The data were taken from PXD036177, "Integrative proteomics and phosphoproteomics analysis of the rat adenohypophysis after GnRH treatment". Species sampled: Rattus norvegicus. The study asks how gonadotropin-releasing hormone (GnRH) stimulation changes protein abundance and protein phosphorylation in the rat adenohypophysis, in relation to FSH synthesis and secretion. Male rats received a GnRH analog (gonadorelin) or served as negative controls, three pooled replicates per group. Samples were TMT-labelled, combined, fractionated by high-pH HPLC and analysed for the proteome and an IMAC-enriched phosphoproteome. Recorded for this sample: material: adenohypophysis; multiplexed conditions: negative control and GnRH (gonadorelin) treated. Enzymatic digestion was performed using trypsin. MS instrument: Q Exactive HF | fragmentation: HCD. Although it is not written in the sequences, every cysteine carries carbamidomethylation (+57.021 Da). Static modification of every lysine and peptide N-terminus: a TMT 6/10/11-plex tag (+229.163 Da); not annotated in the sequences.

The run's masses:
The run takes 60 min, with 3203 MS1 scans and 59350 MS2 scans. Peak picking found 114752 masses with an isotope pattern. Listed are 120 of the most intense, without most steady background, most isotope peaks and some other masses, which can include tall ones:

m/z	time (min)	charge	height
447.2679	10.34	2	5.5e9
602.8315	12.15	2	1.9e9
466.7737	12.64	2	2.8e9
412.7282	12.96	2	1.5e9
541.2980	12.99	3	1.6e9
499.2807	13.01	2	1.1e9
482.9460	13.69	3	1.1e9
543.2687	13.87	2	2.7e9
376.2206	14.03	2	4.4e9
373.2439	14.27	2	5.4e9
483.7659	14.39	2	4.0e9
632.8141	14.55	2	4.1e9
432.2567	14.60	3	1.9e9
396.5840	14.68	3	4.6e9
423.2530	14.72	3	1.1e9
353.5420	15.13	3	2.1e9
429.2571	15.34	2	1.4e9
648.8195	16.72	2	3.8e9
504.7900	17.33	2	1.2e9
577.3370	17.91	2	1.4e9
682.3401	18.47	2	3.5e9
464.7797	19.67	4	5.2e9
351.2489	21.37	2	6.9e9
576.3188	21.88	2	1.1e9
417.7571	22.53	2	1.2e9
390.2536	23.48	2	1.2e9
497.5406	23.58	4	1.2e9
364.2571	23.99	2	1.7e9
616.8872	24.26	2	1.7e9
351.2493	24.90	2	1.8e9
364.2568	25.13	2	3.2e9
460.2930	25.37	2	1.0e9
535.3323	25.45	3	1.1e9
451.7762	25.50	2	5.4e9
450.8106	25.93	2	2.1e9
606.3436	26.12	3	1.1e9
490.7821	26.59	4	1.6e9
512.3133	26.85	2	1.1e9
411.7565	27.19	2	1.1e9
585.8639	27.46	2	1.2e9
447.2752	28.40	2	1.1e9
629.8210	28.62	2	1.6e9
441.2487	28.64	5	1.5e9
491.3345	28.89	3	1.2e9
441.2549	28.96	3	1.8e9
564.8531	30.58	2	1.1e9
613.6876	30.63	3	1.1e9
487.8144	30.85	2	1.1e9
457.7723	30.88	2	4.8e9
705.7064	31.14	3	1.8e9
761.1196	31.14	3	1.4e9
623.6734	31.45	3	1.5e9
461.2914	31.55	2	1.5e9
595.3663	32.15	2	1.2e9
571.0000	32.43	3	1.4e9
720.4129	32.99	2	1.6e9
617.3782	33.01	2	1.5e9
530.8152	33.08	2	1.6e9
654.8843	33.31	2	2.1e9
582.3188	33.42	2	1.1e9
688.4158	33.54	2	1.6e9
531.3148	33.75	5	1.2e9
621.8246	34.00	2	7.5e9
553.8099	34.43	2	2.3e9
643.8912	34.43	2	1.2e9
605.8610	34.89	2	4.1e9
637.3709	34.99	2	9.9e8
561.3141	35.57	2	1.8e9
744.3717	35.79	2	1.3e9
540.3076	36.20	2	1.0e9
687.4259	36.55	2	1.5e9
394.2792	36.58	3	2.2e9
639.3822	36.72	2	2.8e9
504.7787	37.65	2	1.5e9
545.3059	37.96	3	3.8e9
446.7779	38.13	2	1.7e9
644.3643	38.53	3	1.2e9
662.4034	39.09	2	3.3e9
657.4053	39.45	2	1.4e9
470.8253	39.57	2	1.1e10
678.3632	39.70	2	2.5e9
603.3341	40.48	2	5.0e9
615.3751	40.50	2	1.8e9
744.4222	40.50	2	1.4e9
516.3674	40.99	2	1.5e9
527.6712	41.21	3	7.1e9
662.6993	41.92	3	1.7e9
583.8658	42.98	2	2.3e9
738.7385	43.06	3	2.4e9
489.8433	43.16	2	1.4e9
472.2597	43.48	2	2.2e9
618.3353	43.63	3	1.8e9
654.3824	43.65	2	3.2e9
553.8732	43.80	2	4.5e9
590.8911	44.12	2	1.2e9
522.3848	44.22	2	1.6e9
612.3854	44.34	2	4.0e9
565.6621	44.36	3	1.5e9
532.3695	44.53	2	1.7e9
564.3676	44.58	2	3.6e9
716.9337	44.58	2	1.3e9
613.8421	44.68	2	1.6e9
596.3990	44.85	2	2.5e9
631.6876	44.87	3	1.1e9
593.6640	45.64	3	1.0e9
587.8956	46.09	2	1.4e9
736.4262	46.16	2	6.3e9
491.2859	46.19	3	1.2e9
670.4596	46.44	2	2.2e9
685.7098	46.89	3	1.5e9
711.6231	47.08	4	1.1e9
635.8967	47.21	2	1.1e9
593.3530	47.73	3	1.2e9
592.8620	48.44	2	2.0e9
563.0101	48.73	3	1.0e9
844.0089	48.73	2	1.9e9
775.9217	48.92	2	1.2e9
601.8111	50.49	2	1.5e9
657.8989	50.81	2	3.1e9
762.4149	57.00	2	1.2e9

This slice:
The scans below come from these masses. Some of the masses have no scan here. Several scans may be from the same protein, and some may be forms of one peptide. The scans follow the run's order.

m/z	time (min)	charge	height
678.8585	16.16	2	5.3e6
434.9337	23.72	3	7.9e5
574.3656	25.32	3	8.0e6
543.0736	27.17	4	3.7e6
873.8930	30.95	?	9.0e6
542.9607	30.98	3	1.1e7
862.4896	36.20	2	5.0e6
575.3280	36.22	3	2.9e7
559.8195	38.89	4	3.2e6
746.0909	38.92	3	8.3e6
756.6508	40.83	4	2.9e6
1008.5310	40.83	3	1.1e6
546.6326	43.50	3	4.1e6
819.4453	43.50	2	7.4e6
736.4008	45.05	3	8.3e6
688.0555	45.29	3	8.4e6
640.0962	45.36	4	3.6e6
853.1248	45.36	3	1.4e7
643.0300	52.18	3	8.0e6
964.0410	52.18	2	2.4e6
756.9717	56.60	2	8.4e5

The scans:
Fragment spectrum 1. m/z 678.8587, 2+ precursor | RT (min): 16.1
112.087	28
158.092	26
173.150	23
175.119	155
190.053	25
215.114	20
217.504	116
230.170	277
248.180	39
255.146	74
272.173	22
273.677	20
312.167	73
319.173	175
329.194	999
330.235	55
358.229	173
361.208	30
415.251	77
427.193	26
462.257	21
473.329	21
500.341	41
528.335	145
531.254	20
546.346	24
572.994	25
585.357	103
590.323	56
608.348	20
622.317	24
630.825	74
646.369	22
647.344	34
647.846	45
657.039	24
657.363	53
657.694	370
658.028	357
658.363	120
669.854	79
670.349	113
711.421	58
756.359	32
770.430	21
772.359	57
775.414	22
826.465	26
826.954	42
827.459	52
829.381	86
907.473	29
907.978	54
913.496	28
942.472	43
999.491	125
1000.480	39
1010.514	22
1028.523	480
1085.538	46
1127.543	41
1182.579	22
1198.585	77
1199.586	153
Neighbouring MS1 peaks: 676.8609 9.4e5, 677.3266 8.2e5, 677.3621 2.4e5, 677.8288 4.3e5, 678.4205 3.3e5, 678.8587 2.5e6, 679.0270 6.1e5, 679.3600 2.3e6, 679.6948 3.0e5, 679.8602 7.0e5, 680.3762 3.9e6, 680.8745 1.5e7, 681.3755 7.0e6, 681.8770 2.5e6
Rank 1: QGLGPSGSDGPR 99%
Identified fragments:
112.087	28	R-NH3 immonium
158.092	26	y1-NH3
173.150	23	?
175.119	155	y1
190.053	25	?
215.114	20	?
217.504	116	?
230.170	277	tag ion
248.180	39	?
255.146	74	y2-NH3
272.173	22	y2
273.677	20	?
312.167	73	y3-NH3
319.173	175	?
329.194	999	y3
330.235	55	a1
358.229	173	b1
361.208	30	?
415.251	77	b2
427.193	26	y4-NH3
462.257	21	?
473.329	21	?
500.341	41	a3
528.335	145	b3
531.254	20	y5
546.346	24	?
572.994	25	?
585.357	103	b4
590.323	56	?
608.348	20	?
622.317	24	?
630.825	74	?
646.369	22	?
647.344	34	?
647.846	45	?
657.039	24	?
657.363	53	?
657.694	370	?
658.028	357	?
658.363	120	?
669.854	79	p-H2O^2
670.349	113	p-NH3^2
711.421	58	?
756.359	32	?
770.430	21	?
772.359	57	y8
775.414	22	?
826.465	26	b7
826.954	42	?
827.459	52	?
829.381	86	y9
907.473	29	?
907.978	54	?
913.496	28	b8
942.472	43	y10
999.491	125	y11
1000.480	39	?
1010.514	22	b9-H2O
1028.523	480	b9
1085.538	46	b10
1127.543	41	?
1182.579	22	?
1198.585	77	?
1199.586	153	?

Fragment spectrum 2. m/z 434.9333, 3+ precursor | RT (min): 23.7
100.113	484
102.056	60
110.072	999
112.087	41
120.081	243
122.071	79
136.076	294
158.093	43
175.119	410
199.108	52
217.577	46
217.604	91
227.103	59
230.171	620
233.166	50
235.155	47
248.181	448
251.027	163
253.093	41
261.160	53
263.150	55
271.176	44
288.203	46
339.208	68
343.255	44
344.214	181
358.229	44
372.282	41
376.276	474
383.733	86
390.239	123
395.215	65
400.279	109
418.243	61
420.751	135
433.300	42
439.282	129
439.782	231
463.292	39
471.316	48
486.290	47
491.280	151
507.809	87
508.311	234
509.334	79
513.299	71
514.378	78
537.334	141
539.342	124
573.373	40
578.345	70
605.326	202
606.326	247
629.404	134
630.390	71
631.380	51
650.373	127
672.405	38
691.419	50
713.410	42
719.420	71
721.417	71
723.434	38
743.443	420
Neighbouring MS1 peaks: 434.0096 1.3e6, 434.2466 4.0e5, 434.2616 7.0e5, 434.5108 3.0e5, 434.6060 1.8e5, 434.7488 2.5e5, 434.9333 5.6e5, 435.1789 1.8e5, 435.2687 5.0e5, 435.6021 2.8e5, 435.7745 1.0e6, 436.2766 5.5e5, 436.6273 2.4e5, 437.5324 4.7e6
Rank 1: GLHHDLLLR 98%
Identified fragments:
100.113	484	?
102.056	60	?
110.072	999	H immonium
112.087	41	R-NH3 immonium
120.081	243	?
122.071	79	?
136.076	294	?
158.093	43	y1-NH3
175.119	410	y1
199.108	52	?
217.577	46	?
217.604	91	?
227.103	59	?
230.171	620	tag ion
233.166	50	?
235.155	47	?
248.181	448	?
251.027	163	?
253.093	41	?
261.160	53	?
263.150	55	?
271.176	44	y2-NH3
288.203	46	y2
339.208	68	?
343.255	44	?
344.214	181	?
358.229	44	?
372.282	41	a2
376.276	474	?
383.733	86	y6^2
390.239	123	?
395.215	65	b5^2
400.279	109	b2
418.243	61	?
420.751	135	?
433.300	42	?
439.282	129	?
439.782	231	?
463.292	39	?
471.316	48	?
486.290	47	?
491.280	151	?
507.809	87	?
508.311	234	?
509.334	79	a3
513.299	71	?
514.378	78	y4
537.334	141	b3
539.342	124	?
573.373	40	?
578.345	70	?
605.326	202	?
606.326	247	?
629.404	134	y5
630.390	71	?
631.380	51	?
650.373	127	?
672.405	38	?
691.419	50	?
713.410	42	?
719.420	71	?
721.417	71	?
723.434	38	?
743.443	420	?

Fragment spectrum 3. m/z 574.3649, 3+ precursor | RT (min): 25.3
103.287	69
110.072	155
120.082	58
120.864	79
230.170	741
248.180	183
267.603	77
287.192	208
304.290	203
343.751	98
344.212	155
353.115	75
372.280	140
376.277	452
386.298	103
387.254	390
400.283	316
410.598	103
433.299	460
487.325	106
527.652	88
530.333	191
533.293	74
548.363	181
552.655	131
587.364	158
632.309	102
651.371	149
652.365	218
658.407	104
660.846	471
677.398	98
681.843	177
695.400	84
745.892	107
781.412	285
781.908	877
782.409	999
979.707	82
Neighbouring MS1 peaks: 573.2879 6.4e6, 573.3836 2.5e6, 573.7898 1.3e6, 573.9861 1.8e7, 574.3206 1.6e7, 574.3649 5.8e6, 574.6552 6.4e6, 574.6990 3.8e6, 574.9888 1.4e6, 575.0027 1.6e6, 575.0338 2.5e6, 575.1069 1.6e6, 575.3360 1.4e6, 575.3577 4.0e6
Rank 1: KVLSSAETAK 90%
Identified fragments:
103.287	69	?
110.072	155	?
120.082	58	?
120.864	79	?
230.170	741	tag ion
248.180	183	?
267.603	77	?
287.192	208	?
304.290	203	?
343.751	98	b2^2
344.212	155	?
353.115	75	?
372.280	140	?
376.277	452	y1
386.298	103	?
387.254	390	?
400.283	316	?
410.598	103	?
433.299	460	?
487.325	106	b5^2
527.652	88	?
530.333	191	?
533.293	74	?
548.363	181	y3
552.655	131	?
587.364	158	b7^2
632.309	102	?
651.371	149	?
652.365	218	?
658.407	104	?
660.846	471	?
677.398	98	y4
681.843	177	?
695.400	84	?
745.892	107	?
781.412	285	?
781.908	877	?
782.409	999	?
979.707	82	?

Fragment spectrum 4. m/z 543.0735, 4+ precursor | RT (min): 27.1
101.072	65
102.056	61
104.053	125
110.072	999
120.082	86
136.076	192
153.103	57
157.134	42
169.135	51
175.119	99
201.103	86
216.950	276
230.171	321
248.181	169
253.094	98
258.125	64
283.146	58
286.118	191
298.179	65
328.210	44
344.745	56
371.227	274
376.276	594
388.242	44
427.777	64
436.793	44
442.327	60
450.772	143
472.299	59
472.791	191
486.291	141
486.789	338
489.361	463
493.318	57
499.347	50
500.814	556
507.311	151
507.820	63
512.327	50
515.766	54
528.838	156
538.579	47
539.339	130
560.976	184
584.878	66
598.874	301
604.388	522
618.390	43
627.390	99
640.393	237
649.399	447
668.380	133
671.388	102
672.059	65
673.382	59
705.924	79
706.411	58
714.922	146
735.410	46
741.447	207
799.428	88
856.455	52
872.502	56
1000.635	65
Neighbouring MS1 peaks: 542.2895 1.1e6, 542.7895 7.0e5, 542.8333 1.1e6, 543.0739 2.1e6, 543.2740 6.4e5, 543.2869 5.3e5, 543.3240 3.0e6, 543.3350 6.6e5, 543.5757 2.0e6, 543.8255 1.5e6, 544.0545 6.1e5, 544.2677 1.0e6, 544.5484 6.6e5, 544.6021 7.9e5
Rank 1: KTPSQPVTMHDLK 99%
Identified fragments:
101.072	65	Q immonium
102.056	61	?
104.053	125	M immonium
110.072	999	H immonium
120.082	86	?
136.076	192	?
153.103	57	?
157.134	42	?
169.135	51	?
175.119	99	?
201.103	86	?
216.950	276	?
230.171	321	tag ion
248.181	169	?
253.094	98	internal HD
258.125	64	?
283.146	58	?
286.118	191	?
298.179	65	internal PVT
328.210	44	?
344.745	56	b2^2
371.227	274	y4^2
376.276	594	y1
388.242	44	?
427.777	64	b4-H2O^2
436.793	44	?
442.327	60	?
450.772	143	?
472.299	59	?
472.791	191	?
486.291	141	?
486.789	338	?
489.361	463	y2
493.318	57	?
499.347	50	?
500.814	556	b5^2
507.311	151	?
507.820	63	?
512.327	50	?
515.766	54	?
528.838	156	?
538.579	47	?
539.339	130	?
560.976	184	b11^3
584.878	66	?
598.874	301	b7^2
604.388	522	y3
618.390	43	?
627.390	99	?
640.393	237	b8-H2O^2
649.399	447	b8^2
668.380	133	?
671.388	102	?
672.059	65	?
673.382	59	?
705.924	79	?
706.411	58	b9-NH3^2
714.922	146	b9^2
735.410	46	?
741.447	207	y4
799.428	88	?
856.455	52	?
872.502	56	?
1000.635	65	?

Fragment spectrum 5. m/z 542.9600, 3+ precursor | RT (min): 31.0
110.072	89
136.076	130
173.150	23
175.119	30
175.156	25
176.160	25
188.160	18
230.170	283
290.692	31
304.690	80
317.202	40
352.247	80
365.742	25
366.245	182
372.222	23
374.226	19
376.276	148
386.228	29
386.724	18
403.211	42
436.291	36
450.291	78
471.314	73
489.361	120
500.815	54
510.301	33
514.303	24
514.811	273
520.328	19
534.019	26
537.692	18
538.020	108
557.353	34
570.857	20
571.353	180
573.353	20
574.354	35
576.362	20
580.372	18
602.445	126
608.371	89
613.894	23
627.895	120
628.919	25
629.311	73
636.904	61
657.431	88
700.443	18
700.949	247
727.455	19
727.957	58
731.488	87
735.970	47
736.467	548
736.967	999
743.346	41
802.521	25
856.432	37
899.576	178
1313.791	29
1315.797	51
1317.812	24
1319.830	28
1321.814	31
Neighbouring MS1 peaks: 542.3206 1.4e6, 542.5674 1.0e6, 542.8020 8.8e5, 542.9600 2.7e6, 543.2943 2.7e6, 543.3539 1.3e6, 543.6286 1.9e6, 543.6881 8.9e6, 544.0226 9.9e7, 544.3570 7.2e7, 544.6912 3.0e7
Rank 1: LQHYINPEPMR 90%
Identified fragments:
110.072	89	H immonium
136.076	130	Y immonium
173.150	23	?
175.119	30	y1
175.156	25	?
176.160	25	?
188.160	18	?
230.170	283	tag ion
290.692	31	?
304.690	80	b3^2
317.202	40	?
352.247	80	?
365.742	25	?
366.245	182	?
372.222	23	?
374.226	19	?
376.276	148	?
386.228	29	b4^2
386.724	18	?
403.211	42	y3
436.291	36	?
450.291	78	?
471.314	73	b2
489.361	120	?
500.815	54	?
510.301	33	?
514.303	24	?
514.811	273	?
520.328	19	?
534.019	26	?
537.692	18	?
538.020	108	?
557.353	34	?
570.857	20	?
571.353	180	?
573.353	20	?
574.354	35	?
576.362	20	?
580.372	18	a3
602.445	126	?
608.371	89	b3
613.894	23	?
627.895	120	?
628.919	25	?
629.311	73	y5
636.904	61	?
657.431	88	?
700.443	18	?
700.949	247	?
727.455	19	?
727.957	58	?
731.488	87	?
735.970	47	?
736.467	548	?
736.967	999	?
743.346	41	y6
802.521	25	?
856.432	37	y7
899.576	178	?
1313.791	29	?
1315.797	51	?
1317.812	24	?
1319.830	28	?
1321.814	31	?

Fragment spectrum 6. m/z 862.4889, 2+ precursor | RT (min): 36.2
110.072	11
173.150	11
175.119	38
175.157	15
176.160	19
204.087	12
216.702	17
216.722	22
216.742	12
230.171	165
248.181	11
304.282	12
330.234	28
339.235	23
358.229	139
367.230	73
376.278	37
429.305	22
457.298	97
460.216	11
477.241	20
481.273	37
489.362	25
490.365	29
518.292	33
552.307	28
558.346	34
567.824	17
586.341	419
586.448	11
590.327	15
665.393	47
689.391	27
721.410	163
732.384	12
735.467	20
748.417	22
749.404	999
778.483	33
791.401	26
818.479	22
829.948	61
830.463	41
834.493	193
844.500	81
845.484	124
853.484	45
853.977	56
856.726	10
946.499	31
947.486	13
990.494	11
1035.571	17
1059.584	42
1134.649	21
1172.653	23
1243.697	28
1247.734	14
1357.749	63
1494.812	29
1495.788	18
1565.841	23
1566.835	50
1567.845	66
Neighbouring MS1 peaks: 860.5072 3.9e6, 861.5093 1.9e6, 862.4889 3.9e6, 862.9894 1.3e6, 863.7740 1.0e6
Rank 1: HNALIQEVISQSR 99%
Identified fragments:
110.072	11	H immonium
173.150	11	?
175.119	38	y1
175.157	15	?
176.160	19	?
204.087	12	?
216.702	17	?
216.722	22	?
216.742	12	?
230.171	165	tag ion
248.181	11	?
304.282	12	?
330.234	28	?
339.235	23	a1
358.229	139	?
367.230	73	b1
376.278	37	?
429.305	22	?
457.298	97	?
460.216	11	y4-NH3
477.241	20	y4
481.273	37	b2
489.362	25	?
490.365	29	?
518.292	33	b7^2
552.307	28	b3
558.346	34	?
567.824	17	b8^2
586.341	419	?
586.448	11	?
590.327	15	y5
665.393	47	b4
689.391	27	y6
721.410	163	?
732.384	12	?
735.467	20	?
748.417	22	?
749.404	999	?
778.483	33	b5
791.401	26	?
818.479	22	?
829.948	61	?
830.463	41	?
834.493	193	?
844.500	81	?
845.484	124	?
853.484	45	p-H2O^2
853.977	56	p-NH3^2
856.726	10	?
946.499	31	y8
947.486	13	?
990.494	11	?
1035.571	17	b7
1059.584	42	y9
1134.649	21	b8
1172.653	23	y10
1243.697	28	y11
1247.734	14	b9
1357.749	63	y12
1494.812	29	?
1495.788	18	?
1565.841	23	?
1566.835	50	?
1567.845	66	?

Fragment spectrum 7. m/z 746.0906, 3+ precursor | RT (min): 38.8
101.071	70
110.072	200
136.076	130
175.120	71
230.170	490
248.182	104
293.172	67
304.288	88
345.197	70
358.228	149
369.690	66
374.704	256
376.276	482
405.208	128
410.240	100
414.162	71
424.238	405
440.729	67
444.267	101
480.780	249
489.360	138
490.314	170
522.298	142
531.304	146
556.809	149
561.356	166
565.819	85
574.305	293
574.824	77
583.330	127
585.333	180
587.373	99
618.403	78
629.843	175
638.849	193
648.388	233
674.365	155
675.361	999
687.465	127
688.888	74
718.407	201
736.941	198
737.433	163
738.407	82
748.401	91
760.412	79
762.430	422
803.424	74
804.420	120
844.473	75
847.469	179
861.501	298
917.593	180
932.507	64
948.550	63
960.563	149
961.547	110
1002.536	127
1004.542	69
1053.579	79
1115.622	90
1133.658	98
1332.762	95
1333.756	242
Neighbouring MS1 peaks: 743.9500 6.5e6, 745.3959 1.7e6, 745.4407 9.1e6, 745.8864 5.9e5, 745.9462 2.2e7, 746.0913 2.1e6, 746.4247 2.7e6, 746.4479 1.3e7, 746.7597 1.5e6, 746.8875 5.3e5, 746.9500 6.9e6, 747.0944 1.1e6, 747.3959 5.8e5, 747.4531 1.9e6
Rank 1: FAHYVITSQVVNSANK 99%
Identified fragments:
101.071	70	Q immonium
110.072	200	H immonium
136.076	130	Y immonium
175.120	71	?
230.170	490	tag ion
248.182	104	?
293.172	67	b3^2
304.288	88	?
345.197	70	?
358.228	149	?
369.690	66	?
374.704	256	b4^2
376.276	482	y1
405.208	128	?
410.240	100	?
414.162	71	?
424.238	405	b5^2
440.729	67	?
444.267	101	?
480.780	249	b6^2
489.360	138	?
490.314	170	y2
522.298	142	b7-H2O^2
531.304	146	b7^2
556.809	149	?
561.356	166	y3
565.819	85	b8-H2O^2
574.305	293	?
574.824	77	b8^2
583.330	127	?
585.333	180	b3
587.373	99	?
618.403	78	?
629.843	175	b9-H2O^2
638.849	193	b9^2
648.388	233	y4
674.365	155	?
675.361	999	?
687.465	127	?
688.888	74	?
718.407	201	?
736.941	198	?
737.433	163	?
738.407	82	?
748.401	91	b4
760.412	79	?
762.430	422	y5
803.424	74	?
804.420	120	?
844.473	75	y6-NH3
847.469	179	b5
861.501	298	y6
917.593	180	?
932.507	64	?
948.550	63	?
960.563	149	?
961.547	110	?
1002.536	127	?
1004.542	69	?
1053.579	79	?
1115.622	90	?
1133.658	98	?
1332.762	95	?
1333.756	242	?
Looks chimeric with: QTDSVLELK, 2+, precursor 745.95. Ions: y2 489.360, b3 574.305, y3 618.403, y6 917.593, b7 1002.536, b8 1115.622, y8 1133.658

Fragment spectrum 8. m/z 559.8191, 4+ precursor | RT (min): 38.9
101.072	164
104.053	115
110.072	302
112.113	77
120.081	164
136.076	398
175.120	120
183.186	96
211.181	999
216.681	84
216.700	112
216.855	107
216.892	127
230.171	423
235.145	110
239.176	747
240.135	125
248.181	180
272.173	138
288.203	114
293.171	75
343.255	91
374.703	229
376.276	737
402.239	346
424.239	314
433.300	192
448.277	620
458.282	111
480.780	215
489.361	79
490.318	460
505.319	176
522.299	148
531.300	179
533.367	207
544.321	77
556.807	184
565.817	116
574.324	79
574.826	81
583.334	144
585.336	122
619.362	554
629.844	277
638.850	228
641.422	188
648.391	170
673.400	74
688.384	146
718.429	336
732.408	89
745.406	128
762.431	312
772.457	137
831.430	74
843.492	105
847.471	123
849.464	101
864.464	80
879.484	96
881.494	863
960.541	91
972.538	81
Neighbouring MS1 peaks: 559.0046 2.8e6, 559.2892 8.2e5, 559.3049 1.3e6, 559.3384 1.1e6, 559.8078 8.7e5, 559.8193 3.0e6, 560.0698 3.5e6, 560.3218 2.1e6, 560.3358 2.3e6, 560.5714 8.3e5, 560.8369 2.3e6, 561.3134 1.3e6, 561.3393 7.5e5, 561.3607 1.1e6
Same neutral mass as scan 7, at another charge and at about the same time. Shared peaks include that scan's b6^2, b7^2, b8^2, b9^2, y1, y2, y4 and y5.
Rank 1: FAHYVITSQVVNSANK 99%
Identified fragments:
101.072	164	Q immonium
104.053	115	?
110.072	302	H immonium
112.113	77	?
120.081	164	F immonium
136.076	398	Y immonium
175.120	120	?
183.186	96	?
211.181	999	?
216.681	84	?
216.700	112	?
216.855	107	?
216.892	127	?
230.171	423	tag ion
235.145	110	?
239.176	747	?
240.135	125	?
248.181	180	?
272.173	138	?
288.203	114	?
293.171	75	b3^2
343.255	91	?
374.703	229	b4^2
376.276	737	y1
402.239	346	?
424.239	314	b5^2
433.300	192	?
448.277	620	b2
458.282	111	?
480.780	215	b6^2
489.361	79	?
490.318	460	y2
505.319	176	?
522.299	148	b7-H2O^2
531.300	179	b7^2
533.367	207	?
544.321	77	y3-NH3
556.807	184	?
565.817	116	b8-H2O^2
574.324	79	?
574.826	81	b8^2
583.334	144	?
585.336	122	b3
619.362	554	?
629.844	277	b9-H2O^2
638.850	228	b9^2
641.422	188	?
648.391	170	y4
673.400	74	?
688.384	146	b10^2
718.429	336	?
732.408	89	?
745.406	128	y5-NH3
762.431	312	y5
772.457	137	?
831.430	74	?
843.492	105	y6-H2O
847.471	123	b5
849.464	101	?
864.464	80	?
879.484	96	?
881.494	863	?
960.541	91	b6
972.538	81	?

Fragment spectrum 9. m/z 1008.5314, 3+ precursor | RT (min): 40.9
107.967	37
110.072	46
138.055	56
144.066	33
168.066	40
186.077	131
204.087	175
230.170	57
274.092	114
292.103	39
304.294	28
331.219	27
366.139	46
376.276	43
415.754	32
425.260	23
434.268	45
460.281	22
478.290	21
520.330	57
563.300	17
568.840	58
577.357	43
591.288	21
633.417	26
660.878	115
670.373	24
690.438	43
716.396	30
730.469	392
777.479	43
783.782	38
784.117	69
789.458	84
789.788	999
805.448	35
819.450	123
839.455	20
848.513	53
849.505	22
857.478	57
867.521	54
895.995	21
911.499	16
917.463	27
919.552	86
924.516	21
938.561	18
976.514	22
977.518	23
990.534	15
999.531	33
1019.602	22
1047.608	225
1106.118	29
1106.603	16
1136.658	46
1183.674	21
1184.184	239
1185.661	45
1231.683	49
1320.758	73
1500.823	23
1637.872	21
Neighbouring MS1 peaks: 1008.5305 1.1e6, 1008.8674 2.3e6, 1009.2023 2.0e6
Rank 1: TFVLSAAQPSPTAHPIGSK and O-linked sugar of composition HexNAc1Hex1NeuAc1 (+656.228 Da), position not fixed by the fragments 90%
Identified fragments:
107.967	37	?
110.072	46	H immonium
138.055	56	HexNAc fragment
144.066	33	HexNAc fragment
168.066	40	HexNAc-2H2O
186.077	131	HexNAc-H2O
204.087	175	HexNAc
230.170	57	tag ion
274.092	114	NeuAc-H2O
292.103	39	NeuAc
304.294	28	?
331.219	27	b1
366.139	46	HexHexNAc
376.276	43	y1
415.754	32	?
425.260	23	y6-H2O^2
434.268	45	y6^2
460.281	22	b2-H2O
478.290	21	b2
520.330	57	y3
563.300	17	?
568.840	58	y9^2
577.357	43	b3
591.288	21	internal PSPTAH
633.417	26	y4
660.878	115	y11^2
670.373	24	?
690.438	43	b4
716.396	30	y12-NH3^2
730.469	392	y5
777.479	43	b5
783.782	38	?
784.117	69	?
789.458	84	?
789.788	999	Y0^3
805.448	35	?
819.450	123	b14^2
839.455	20	y15^2
848.513	53	b6
849.505	22	y6-H2O
857.478	57	Y1^3
867.521	54	y6
895.995	21	y16^2
911.499	16	?
917.463	27	?
919.552	86	b7
924.516	21	b16^2
938.561	18	y7
976.514	22	?
977.518	23	?
990.534	15	?
999.531	33	?
1019.602	22	?
1047.608	225	b8
1106.118	29	?
1106.603	16	?
1136.658	46	y9
1183.674	21	?
1184.184	239	Y0^2
1185.661	45	?
1231.683	49	b10
1320.758	73	y11
1500.823	23	b13
1637.872	21	b14

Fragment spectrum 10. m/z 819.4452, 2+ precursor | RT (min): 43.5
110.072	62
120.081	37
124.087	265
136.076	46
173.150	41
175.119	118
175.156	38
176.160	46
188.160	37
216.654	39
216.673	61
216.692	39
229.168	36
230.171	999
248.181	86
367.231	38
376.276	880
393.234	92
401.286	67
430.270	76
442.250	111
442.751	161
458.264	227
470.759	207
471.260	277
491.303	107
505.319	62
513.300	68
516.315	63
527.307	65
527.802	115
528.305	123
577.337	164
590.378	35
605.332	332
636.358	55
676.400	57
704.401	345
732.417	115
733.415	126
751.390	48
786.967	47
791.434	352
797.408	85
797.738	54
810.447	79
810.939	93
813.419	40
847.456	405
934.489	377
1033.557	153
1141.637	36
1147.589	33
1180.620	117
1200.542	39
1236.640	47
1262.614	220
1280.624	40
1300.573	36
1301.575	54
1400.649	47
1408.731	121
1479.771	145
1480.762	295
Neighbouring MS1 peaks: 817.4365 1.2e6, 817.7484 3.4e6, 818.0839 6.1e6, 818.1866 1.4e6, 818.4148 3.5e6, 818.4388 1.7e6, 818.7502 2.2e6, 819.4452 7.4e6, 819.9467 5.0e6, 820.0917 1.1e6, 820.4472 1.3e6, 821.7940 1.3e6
Rank 1: PMFVSPCVDK 99%
Identified fragments:
110.072	62	?
120.081	37	F immonium
124.087	265	?
136.076	46	?
173.150	41	?
175.119	118	?
175.156	38	?
176.160	46	?
188.160	37	?
216.654	39	?
216.673	61	?
216.692	39	?
229.168	36	?
230.171	999	tag ion
248.181	86	?
367.231	38	?
376.276	880	y1
393.234	92	?
401.286	67	?
430.270	76	a2
442.250	111	?
442.751	161	?
458.264	227	b2
470.759	207	?
471.260	277	?
491.303	107	y2
505.319	62	?
513.300	68	?
516.315	63	?
527.307	65	?
527.802	115	?
528.305	123	?
577.337	164	a3
590.378	35	y3
605.332	332	b3
636.358	55	?
676.400	57	?
704.401	345	b4
732.417	115	?
733.415	126	?
751.390	48	?
786.967	47	?
791.434	352	b5
797.408	85	?
797.738	54	?
810.447	79	p-H2O^2
810.939	93	p-NH3^2
813.419	40	?
847.456	405	y5
934.489	377	y6
1033.557	153	y7
1141.637	36	?
1147.589	33	b8
1180.620	117	y8
1200.542	39	?
1236.640	47	?
1262.614	220	b9
1280.624	40	?
1300.573	36	?
1301.575	54	?
1400.649	47	?
1408.731	121	?
1479.771	145	?
1480.762	295	?

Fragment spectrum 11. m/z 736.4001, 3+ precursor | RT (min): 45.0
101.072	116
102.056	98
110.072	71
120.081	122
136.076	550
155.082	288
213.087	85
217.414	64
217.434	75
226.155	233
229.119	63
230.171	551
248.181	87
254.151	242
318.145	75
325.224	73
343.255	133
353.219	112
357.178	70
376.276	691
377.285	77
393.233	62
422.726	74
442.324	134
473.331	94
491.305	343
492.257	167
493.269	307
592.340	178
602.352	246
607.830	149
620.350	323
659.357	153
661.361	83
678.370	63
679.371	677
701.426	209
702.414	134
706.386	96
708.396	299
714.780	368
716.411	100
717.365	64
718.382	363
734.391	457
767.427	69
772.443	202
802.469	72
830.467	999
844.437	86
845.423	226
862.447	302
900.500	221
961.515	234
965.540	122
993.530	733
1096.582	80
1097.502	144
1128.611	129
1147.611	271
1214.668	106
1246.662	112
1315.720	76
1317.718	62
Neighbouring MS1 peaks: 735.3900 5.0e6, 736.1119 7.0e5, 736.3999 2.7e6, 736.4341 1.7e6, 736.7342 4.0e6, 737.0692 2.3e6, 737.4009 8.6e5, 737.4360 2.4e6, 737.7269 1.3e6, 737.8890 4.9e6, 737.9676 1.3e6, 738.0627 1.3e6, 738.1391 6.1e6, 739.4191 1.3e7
Rank 1: LVCVEYPGVVQNEDK 99%
Identified fragments:
101.072	116	Q immonium
102.056	98	E immonium
110.072	71	?
120.081	122	?
136.076	550	Y immonium
155.082	288	internal PG
213.087	85	?
217.414	64	?
217.434	75	?
226.155	233	?
229.119	63	internal VE
230.171	551	tag ion
248.181	87	?
254.151	242	internal PGV
318.145	75	internal YPG
325.224	73	?
343.255	133	b1
353.219	112	internal PGVV
357.178	70	?
376.276	691	y1
377.285	77	?
393.233	62	?
422.726	74	y5-H2O^2
442.324	134	b2
473.331	94	?
491.305	343	y2
492.257	167	?
493.269	307	?
592.340	178	?
602.352	246	b3
607.830	149	y9^2
620.350	323	y3
659.357	153	?
661.361	83	?
678.370	63	?
679.371	677	?
701.426	209	b4
702.414	134	?
706.386	96	?
708.396	299	?
714.780	368	?
716.411	100	?
717.365	64	y4-NH3
718.382	363	?
734.391	457	y4
767.427	69	?
772.443	202	?
802.469	72	a5
830.467	999	b5
844.437	86	y5-H2O
845.423	226	y5-NH3
862.447	302	y5
900.500	221	?
961.515	234	y6
965.540	122	a6
993.530	733	b6
1096.582	80	?
1097.502	144	?
1128.611	129	?
1147.611	271	b8
1214.668	106	y9
1246.662	112	b9
1315.720	76	?
1317.718	62	?

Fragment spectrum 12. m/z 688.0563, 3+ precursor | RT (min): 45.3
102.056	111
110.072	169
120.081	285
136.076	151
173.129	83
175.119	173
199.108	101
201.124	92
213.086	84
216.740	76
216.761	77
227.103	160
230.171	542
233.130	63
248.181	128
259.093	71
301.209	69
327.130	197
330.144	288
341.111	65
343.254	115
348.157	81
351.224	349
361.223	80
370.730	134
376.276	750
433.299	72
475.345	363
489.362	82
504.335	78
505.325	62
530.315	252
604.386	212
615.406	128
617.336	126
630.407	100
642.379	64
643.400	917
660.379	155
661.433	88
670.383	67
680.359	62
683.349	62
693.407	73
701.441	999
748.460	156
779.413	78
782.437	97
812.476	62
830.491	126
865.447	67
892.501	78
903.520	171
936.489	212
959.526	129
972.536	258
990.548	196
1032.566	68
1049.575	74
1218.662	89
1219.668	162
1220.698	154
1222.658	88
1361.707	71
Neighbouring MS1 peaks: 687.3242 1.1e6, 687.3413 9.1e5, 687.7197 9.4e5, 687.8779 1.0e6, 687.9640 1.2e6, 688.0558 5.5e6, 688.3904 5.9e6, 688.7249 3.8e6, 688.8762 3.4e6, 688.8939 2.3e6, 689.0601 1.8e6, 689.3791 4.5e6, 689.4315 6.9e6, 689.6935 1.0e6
Rank 1: VSNLPYSIEEPEVK 99%
Identified fragments:
102.056	111	E immonium
110.072	169	?
120.081	285	?
136.076	151	Y immonium
173.129	83	internal SI-CO
175.119	173	?
199.108	101	internal EP-CO
201.124	92	internal SI
213.086	84	?
216.740	76	?
216.761	77	?
227.103	160	internal EP
230.171	542	tag ion
233.130	63	?
248.181	128	?
259.093	71	internal EE
301.209	69	?
327.130	197	?
330.144	288	internal PYS-H2O
341.111	65	?
343.254	115	?
348.157	81	internal PYS
351.224	349	y4^2
361.223	80	?
370.730	134	?
376.276	750	y1
433.299	72	?
475.345	363	y2
489.362	82	?
504.335	78	?
505.325	62	?
530.315	252	b3
604.386	212	y3
615.406	128	a4
617.336	126	?
630.407	100	?
642.379	64	?
643.400	917	b4
660.379	155	?
661.433	88	?
670.383	67	?
680.359	62	?
683.349	62	?
693.407	73	?
701.441	999	y4
748.460	156	?
779.413	78	?
782.437	97	?
812.476	62	y5-H2O
830.491	126	y5
865.447	67	?
892.501	78	?
903.520	171	b6
936.489	212	?
959.526	129	y6
972.536	258	b7-H2O
990.548	196	b7
1032.566	68	?
1049.575	74	?
1218.662	89	?
1219.668	162	?
1220.698	154	?
1222.658	88	?
1361.707	71	b10

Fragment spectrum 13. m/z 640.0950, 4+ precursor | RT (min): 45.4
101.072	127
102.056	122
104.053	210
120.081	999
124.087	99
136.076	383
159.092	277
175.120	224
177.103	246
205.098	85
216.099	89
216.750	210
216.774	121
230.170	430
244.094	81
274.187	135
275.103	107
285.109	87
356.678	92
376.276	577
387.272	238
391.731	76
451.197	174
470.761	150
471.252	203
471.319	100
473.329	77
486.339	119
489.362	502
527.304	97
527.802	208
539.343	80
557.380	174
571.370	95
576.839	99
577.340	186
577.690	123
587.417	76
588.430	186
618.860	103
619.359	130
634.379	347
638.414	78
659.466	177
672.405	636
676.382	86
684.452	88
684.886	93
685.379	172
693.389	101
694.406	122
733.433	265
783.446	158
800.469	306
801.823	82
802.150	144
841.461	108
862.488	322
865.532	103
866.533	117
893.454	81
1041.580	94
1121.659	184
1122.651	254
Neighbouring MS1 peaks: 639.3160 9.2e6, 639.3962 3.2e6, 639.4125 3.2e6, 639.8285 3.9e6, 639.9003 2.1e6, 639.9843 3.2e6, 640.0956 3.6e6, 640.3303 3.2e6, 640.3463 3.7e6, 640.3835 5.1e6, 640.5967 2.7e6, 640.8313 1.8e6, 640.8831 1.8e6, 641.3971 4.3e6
Rank 1: GLAYVEYENESQASQAVLK 90%
Identified fragments:
101.072	127	Q immonium
102.056	122	E immonium
104.053	210	?
120.081	999	?
124.087	99	?
136.076	383	Y immonium
159.092	277	?
175.120	224	?
177.103	246	?
205.098	85	?
216.099	89	?
216.750	210	?
216.774	121	?
230.170	430	tag ion
244.094	81	?
274.187	135	?
275.103	107	?
285.109	87	?
356.678	92	?
376.276	577	y1
387.272	238	?
391.731	76	?
451.197	174	?
470.761	150	?
471.252	203	?
471.319	100	b3
473.329	77	?
486.339	119	?
489.362	502	y2
527.304	97	?
527.802	208	?
539.343	80	?
557.380	174	?
571.370	95	?
576.839	99	?
577.340	186	?
577.690	123	?
587.417	76	?
588.430	186	y3
618.860	103	?
619.359	130	?
634.379	347	b4
638.414	78	?
659.466	177	y4
672.405	636	?
676.382	86	?
684.452	88	?
684.886	93	?
685.379	172	?
693.389	101	y11-H2O^2
694.406	122	?
733.433	265	?
783.446	158	?
800.469	306	?
801.823	82	?
802.150	144	?
841.461	108	?
862.488	322	b6
865.532	103	?
866.533	117	?
893.454	81	?
1041.580	94	?
1121.659	184	?
1122.651	254	?

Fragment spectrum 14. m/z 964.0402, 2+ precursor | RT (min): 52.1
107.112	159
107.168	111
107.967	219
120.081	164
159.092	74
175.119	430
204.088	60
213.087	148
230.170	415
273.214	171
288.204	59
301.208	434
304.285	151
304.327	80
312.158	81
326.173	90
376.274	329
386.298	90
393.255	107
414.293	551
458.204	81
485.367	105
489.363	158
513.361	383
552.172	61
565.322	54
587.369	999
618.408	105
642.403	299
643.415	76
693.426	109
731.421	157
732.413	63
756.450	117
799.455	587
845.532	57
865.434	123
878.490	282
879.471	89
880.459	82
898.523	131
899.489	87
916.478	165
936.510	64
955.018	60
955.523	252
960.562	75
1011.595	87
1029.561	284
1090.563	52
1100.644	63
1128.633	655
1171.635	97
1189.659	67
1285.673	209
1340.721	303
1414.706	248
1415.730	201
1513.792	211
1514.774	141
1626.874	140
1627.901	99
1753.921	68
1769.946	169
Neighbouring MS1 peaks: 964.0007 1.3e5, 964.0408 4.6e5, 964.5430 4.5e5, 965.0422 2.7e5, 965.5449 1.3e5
Rank 1: ALVENCLVPDLWIR 99%
Identified fragments:
107.112	159	?
107.168	111	?
107.967	219	?
120.081	164	?
159.092	74	W immonium
175.119	430	y1
204.088	60	?
213.087	148	internal PD
230.170	415	tag ion
273.214	171	a1
288.204	59	y2
301.208	434	b1
304.285	151	?
304.327	80	?
312.158	81	internal VPD
326.173	90	internal PDL
376.274	329	?
386.298	90	a2
393.255	107	?
414.293	551	b2
458.204	81	?
485.367	105	a3
489.363	158	?
513.361	383	b3
552.172	61	?
565.322	54	?
587.369	999	y4
618.408	105	?
642.403	299	b4
643.415	76	?
693.426	109	?
731.421	157	?
732.413	63	?
756.450	117	b5
799.455	587	y6
845.532	57	?
865.434	123	?
878.490	282	?
879.471	89	?
880.459	82	?
898.523	131	y7
899.489	87	?
916.478	165	b6
936.510	64	?
955.018	60	?
955.523	252	p-NH3^2
960.562	75	?
1011.595	87	y8
1029.561	284	b7
1090.563	52	?
1100.644	63	a8
1128.633	655	b8
1171.635	97	y9
1189.659	67	?
1285.673	209	y10
1340.721	303	b10
1414.706	248	y11
1415.730	201	?
1513.792	211	y12
1514.774	141	?
1626.874	140	y13
1627.901	99	?
1753.921	68	?
1769.946	169	?

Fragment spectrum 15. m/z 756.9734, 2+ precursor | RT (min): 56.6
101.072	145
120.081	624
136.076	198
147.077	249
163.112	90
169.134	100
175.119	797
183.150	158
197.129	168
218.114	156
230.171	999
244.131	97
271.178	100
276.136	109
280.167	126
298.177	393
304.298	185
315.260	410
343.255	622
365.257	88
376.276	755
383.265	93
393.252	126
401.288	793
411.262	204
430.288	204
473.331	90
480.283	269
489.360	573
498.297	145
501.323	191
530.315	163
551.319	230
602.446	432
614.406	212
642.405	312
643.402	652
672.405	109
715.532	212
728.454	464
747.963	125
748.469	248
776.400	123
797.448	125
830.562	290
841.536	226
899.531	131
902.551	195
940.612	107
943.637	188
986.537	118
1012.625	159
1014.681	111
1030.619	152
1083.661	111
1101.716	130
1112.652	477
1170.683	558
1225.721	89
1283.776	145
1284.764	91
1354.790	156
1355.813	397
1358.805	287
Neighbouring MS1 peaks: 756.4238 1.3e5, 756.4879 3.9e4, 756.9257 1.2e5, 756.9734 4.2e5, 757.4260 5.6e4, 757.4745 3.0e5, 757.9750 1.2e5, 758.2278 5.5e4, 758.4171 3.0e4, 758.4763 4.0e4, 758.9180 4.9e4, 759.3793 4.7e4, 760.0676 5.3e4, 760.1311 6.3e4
Rank 1: ISALNIVGDLLR 99%
Identified fragments:
101.072	145	?
120.081	624	?
136.076	198	?
147.077	249	?
163.112	90	?
169.134	100	?
175.119	797	y1
183.150	158	?
197.129	168	?
218.114	156	?
230.171	999	tag ion
244.131	97	?
271.178	100	y2-NH3
276.136	109	?
280.167	126	?
298.177	393	?
304.298	185	?
315.260	410	a1
343.255	622	b1
365.257	88	?
376.276	755	?
383.265	93	?
393.252	126	y7^2
401.288	793	y3
411.262	204	?
430.288	204	b2
473.331	90	a3
480.283	269	?
489.360	573	?
498.297	145	y4-H2O
501.323	191	b3
530.315	163	?
551.319	230	?
602.446	432	?
614.406	212	b4
642.405	312	?
643.402	652	?
672.405	109	y6
715.532	212	?
728.454	464	b5
747.963	125	p-H2O^2
748.469	248	p-NH3^2
776.400	123	?
797.448	125	?
830.562	290	?
841.536	226	b6
899.531	131	y8
902.551	195	?
940.612	107	b7
943.637	188	?
986.537	118	?
1012.625	159	y9
1014.681	111	?
1030.619	152	?
1083.661	111	y10
1101.716	130	?
1112.652	477	b9
1170.683	558	y11
1225.721	89	b10
1283.776	145	?
1284.764	91	?
1354.790	156	?
1355.813	397	?
1358.805	287	?

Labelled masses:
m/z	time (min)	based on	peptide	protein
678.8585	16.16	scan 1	QGLGPSGSDGPR	Gtf3c5
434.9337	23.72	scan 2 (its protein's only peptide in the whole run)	GLHHDLLLR	Map3k12 (rests on one peptide)
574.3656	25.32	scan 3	KVLSSAETAK	Sart3
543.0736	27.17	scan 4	KTPSQPVTMHDLK	Gtf3c5
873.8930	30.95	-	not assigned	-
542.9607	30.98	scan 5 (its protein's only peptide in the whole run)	LQHYINPEPMR	Pgap4 (rests on one peptide)
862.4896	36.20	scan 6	HNALIQEVISQSR	Cul2
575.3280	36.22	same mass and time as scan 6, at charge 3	HNALIQEVISQSR	Cul2
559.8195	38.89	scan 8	FAHYVITSQVVNSANK	Itih1
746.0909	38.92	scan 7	FAHYVITSQVVNSANK	Itih1
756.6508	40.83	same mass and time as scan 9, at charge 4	TFVLSAAQPSPTAHPIGSK with O-linked sugar of composition HexNAc1Hex1NeuAc1 (+656.228 Da) (unlocalised)	Itih1
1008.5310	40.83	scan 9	TFVLSAAQPSPTAHPIGSK with O-linked sugar of composition HexNAc1Hex1NeuAc1 (+656.228 Da) (unlocalised)	Itih1
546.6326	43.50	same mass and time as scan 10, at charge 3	PMFVSPCVDK	Sart3
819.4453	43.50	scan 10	PMFVSPCVDK	Sart3
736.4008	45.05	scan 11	LVCVEYPGVVQNEDK	Gtf3c5
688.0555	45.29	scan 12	VSNLPYSIEEPEVK	Sart3
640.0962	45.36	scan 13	GLAYVEYENESQASQAVLK	Sart3
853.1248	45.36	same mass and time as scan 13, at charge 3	GLAYVEYENESQASQAVLK	Sart3
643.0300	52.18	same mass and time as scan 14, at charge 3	ALVENCLVPDLWIR	Sart3
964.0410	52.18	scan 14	ALVENCLVPDLWIR	Sart3
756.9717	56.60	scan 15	ISALNIVGDLLR	Ndel1 (or a close relative)

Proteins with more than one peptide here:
- Scans 1, 4 and 11: 3 peptides of General transcription factor 3C polypeptide 5 (Gtf3c5, A1L1K6). These scans cover residues 24-38 and 355-379 of its 515 residues.
- Scans 3, 10, 12, 13 and 14: 5 peptides of Spliceosome associated factor 3, U4/U6 recycling protein (Sart3, D3ZAS8). These scans cover residues 37-46, 353-366, 724-737, 790-799 and 858-876 of its 978 residues.
- Scans 7, 8 and 9: 2 peptides of Inter-alpha-trypsin inhibitor heavy chain H1 (Itih1, B2RYM3). These scans cover residues 60-75 and 636-654 of its 904 residues.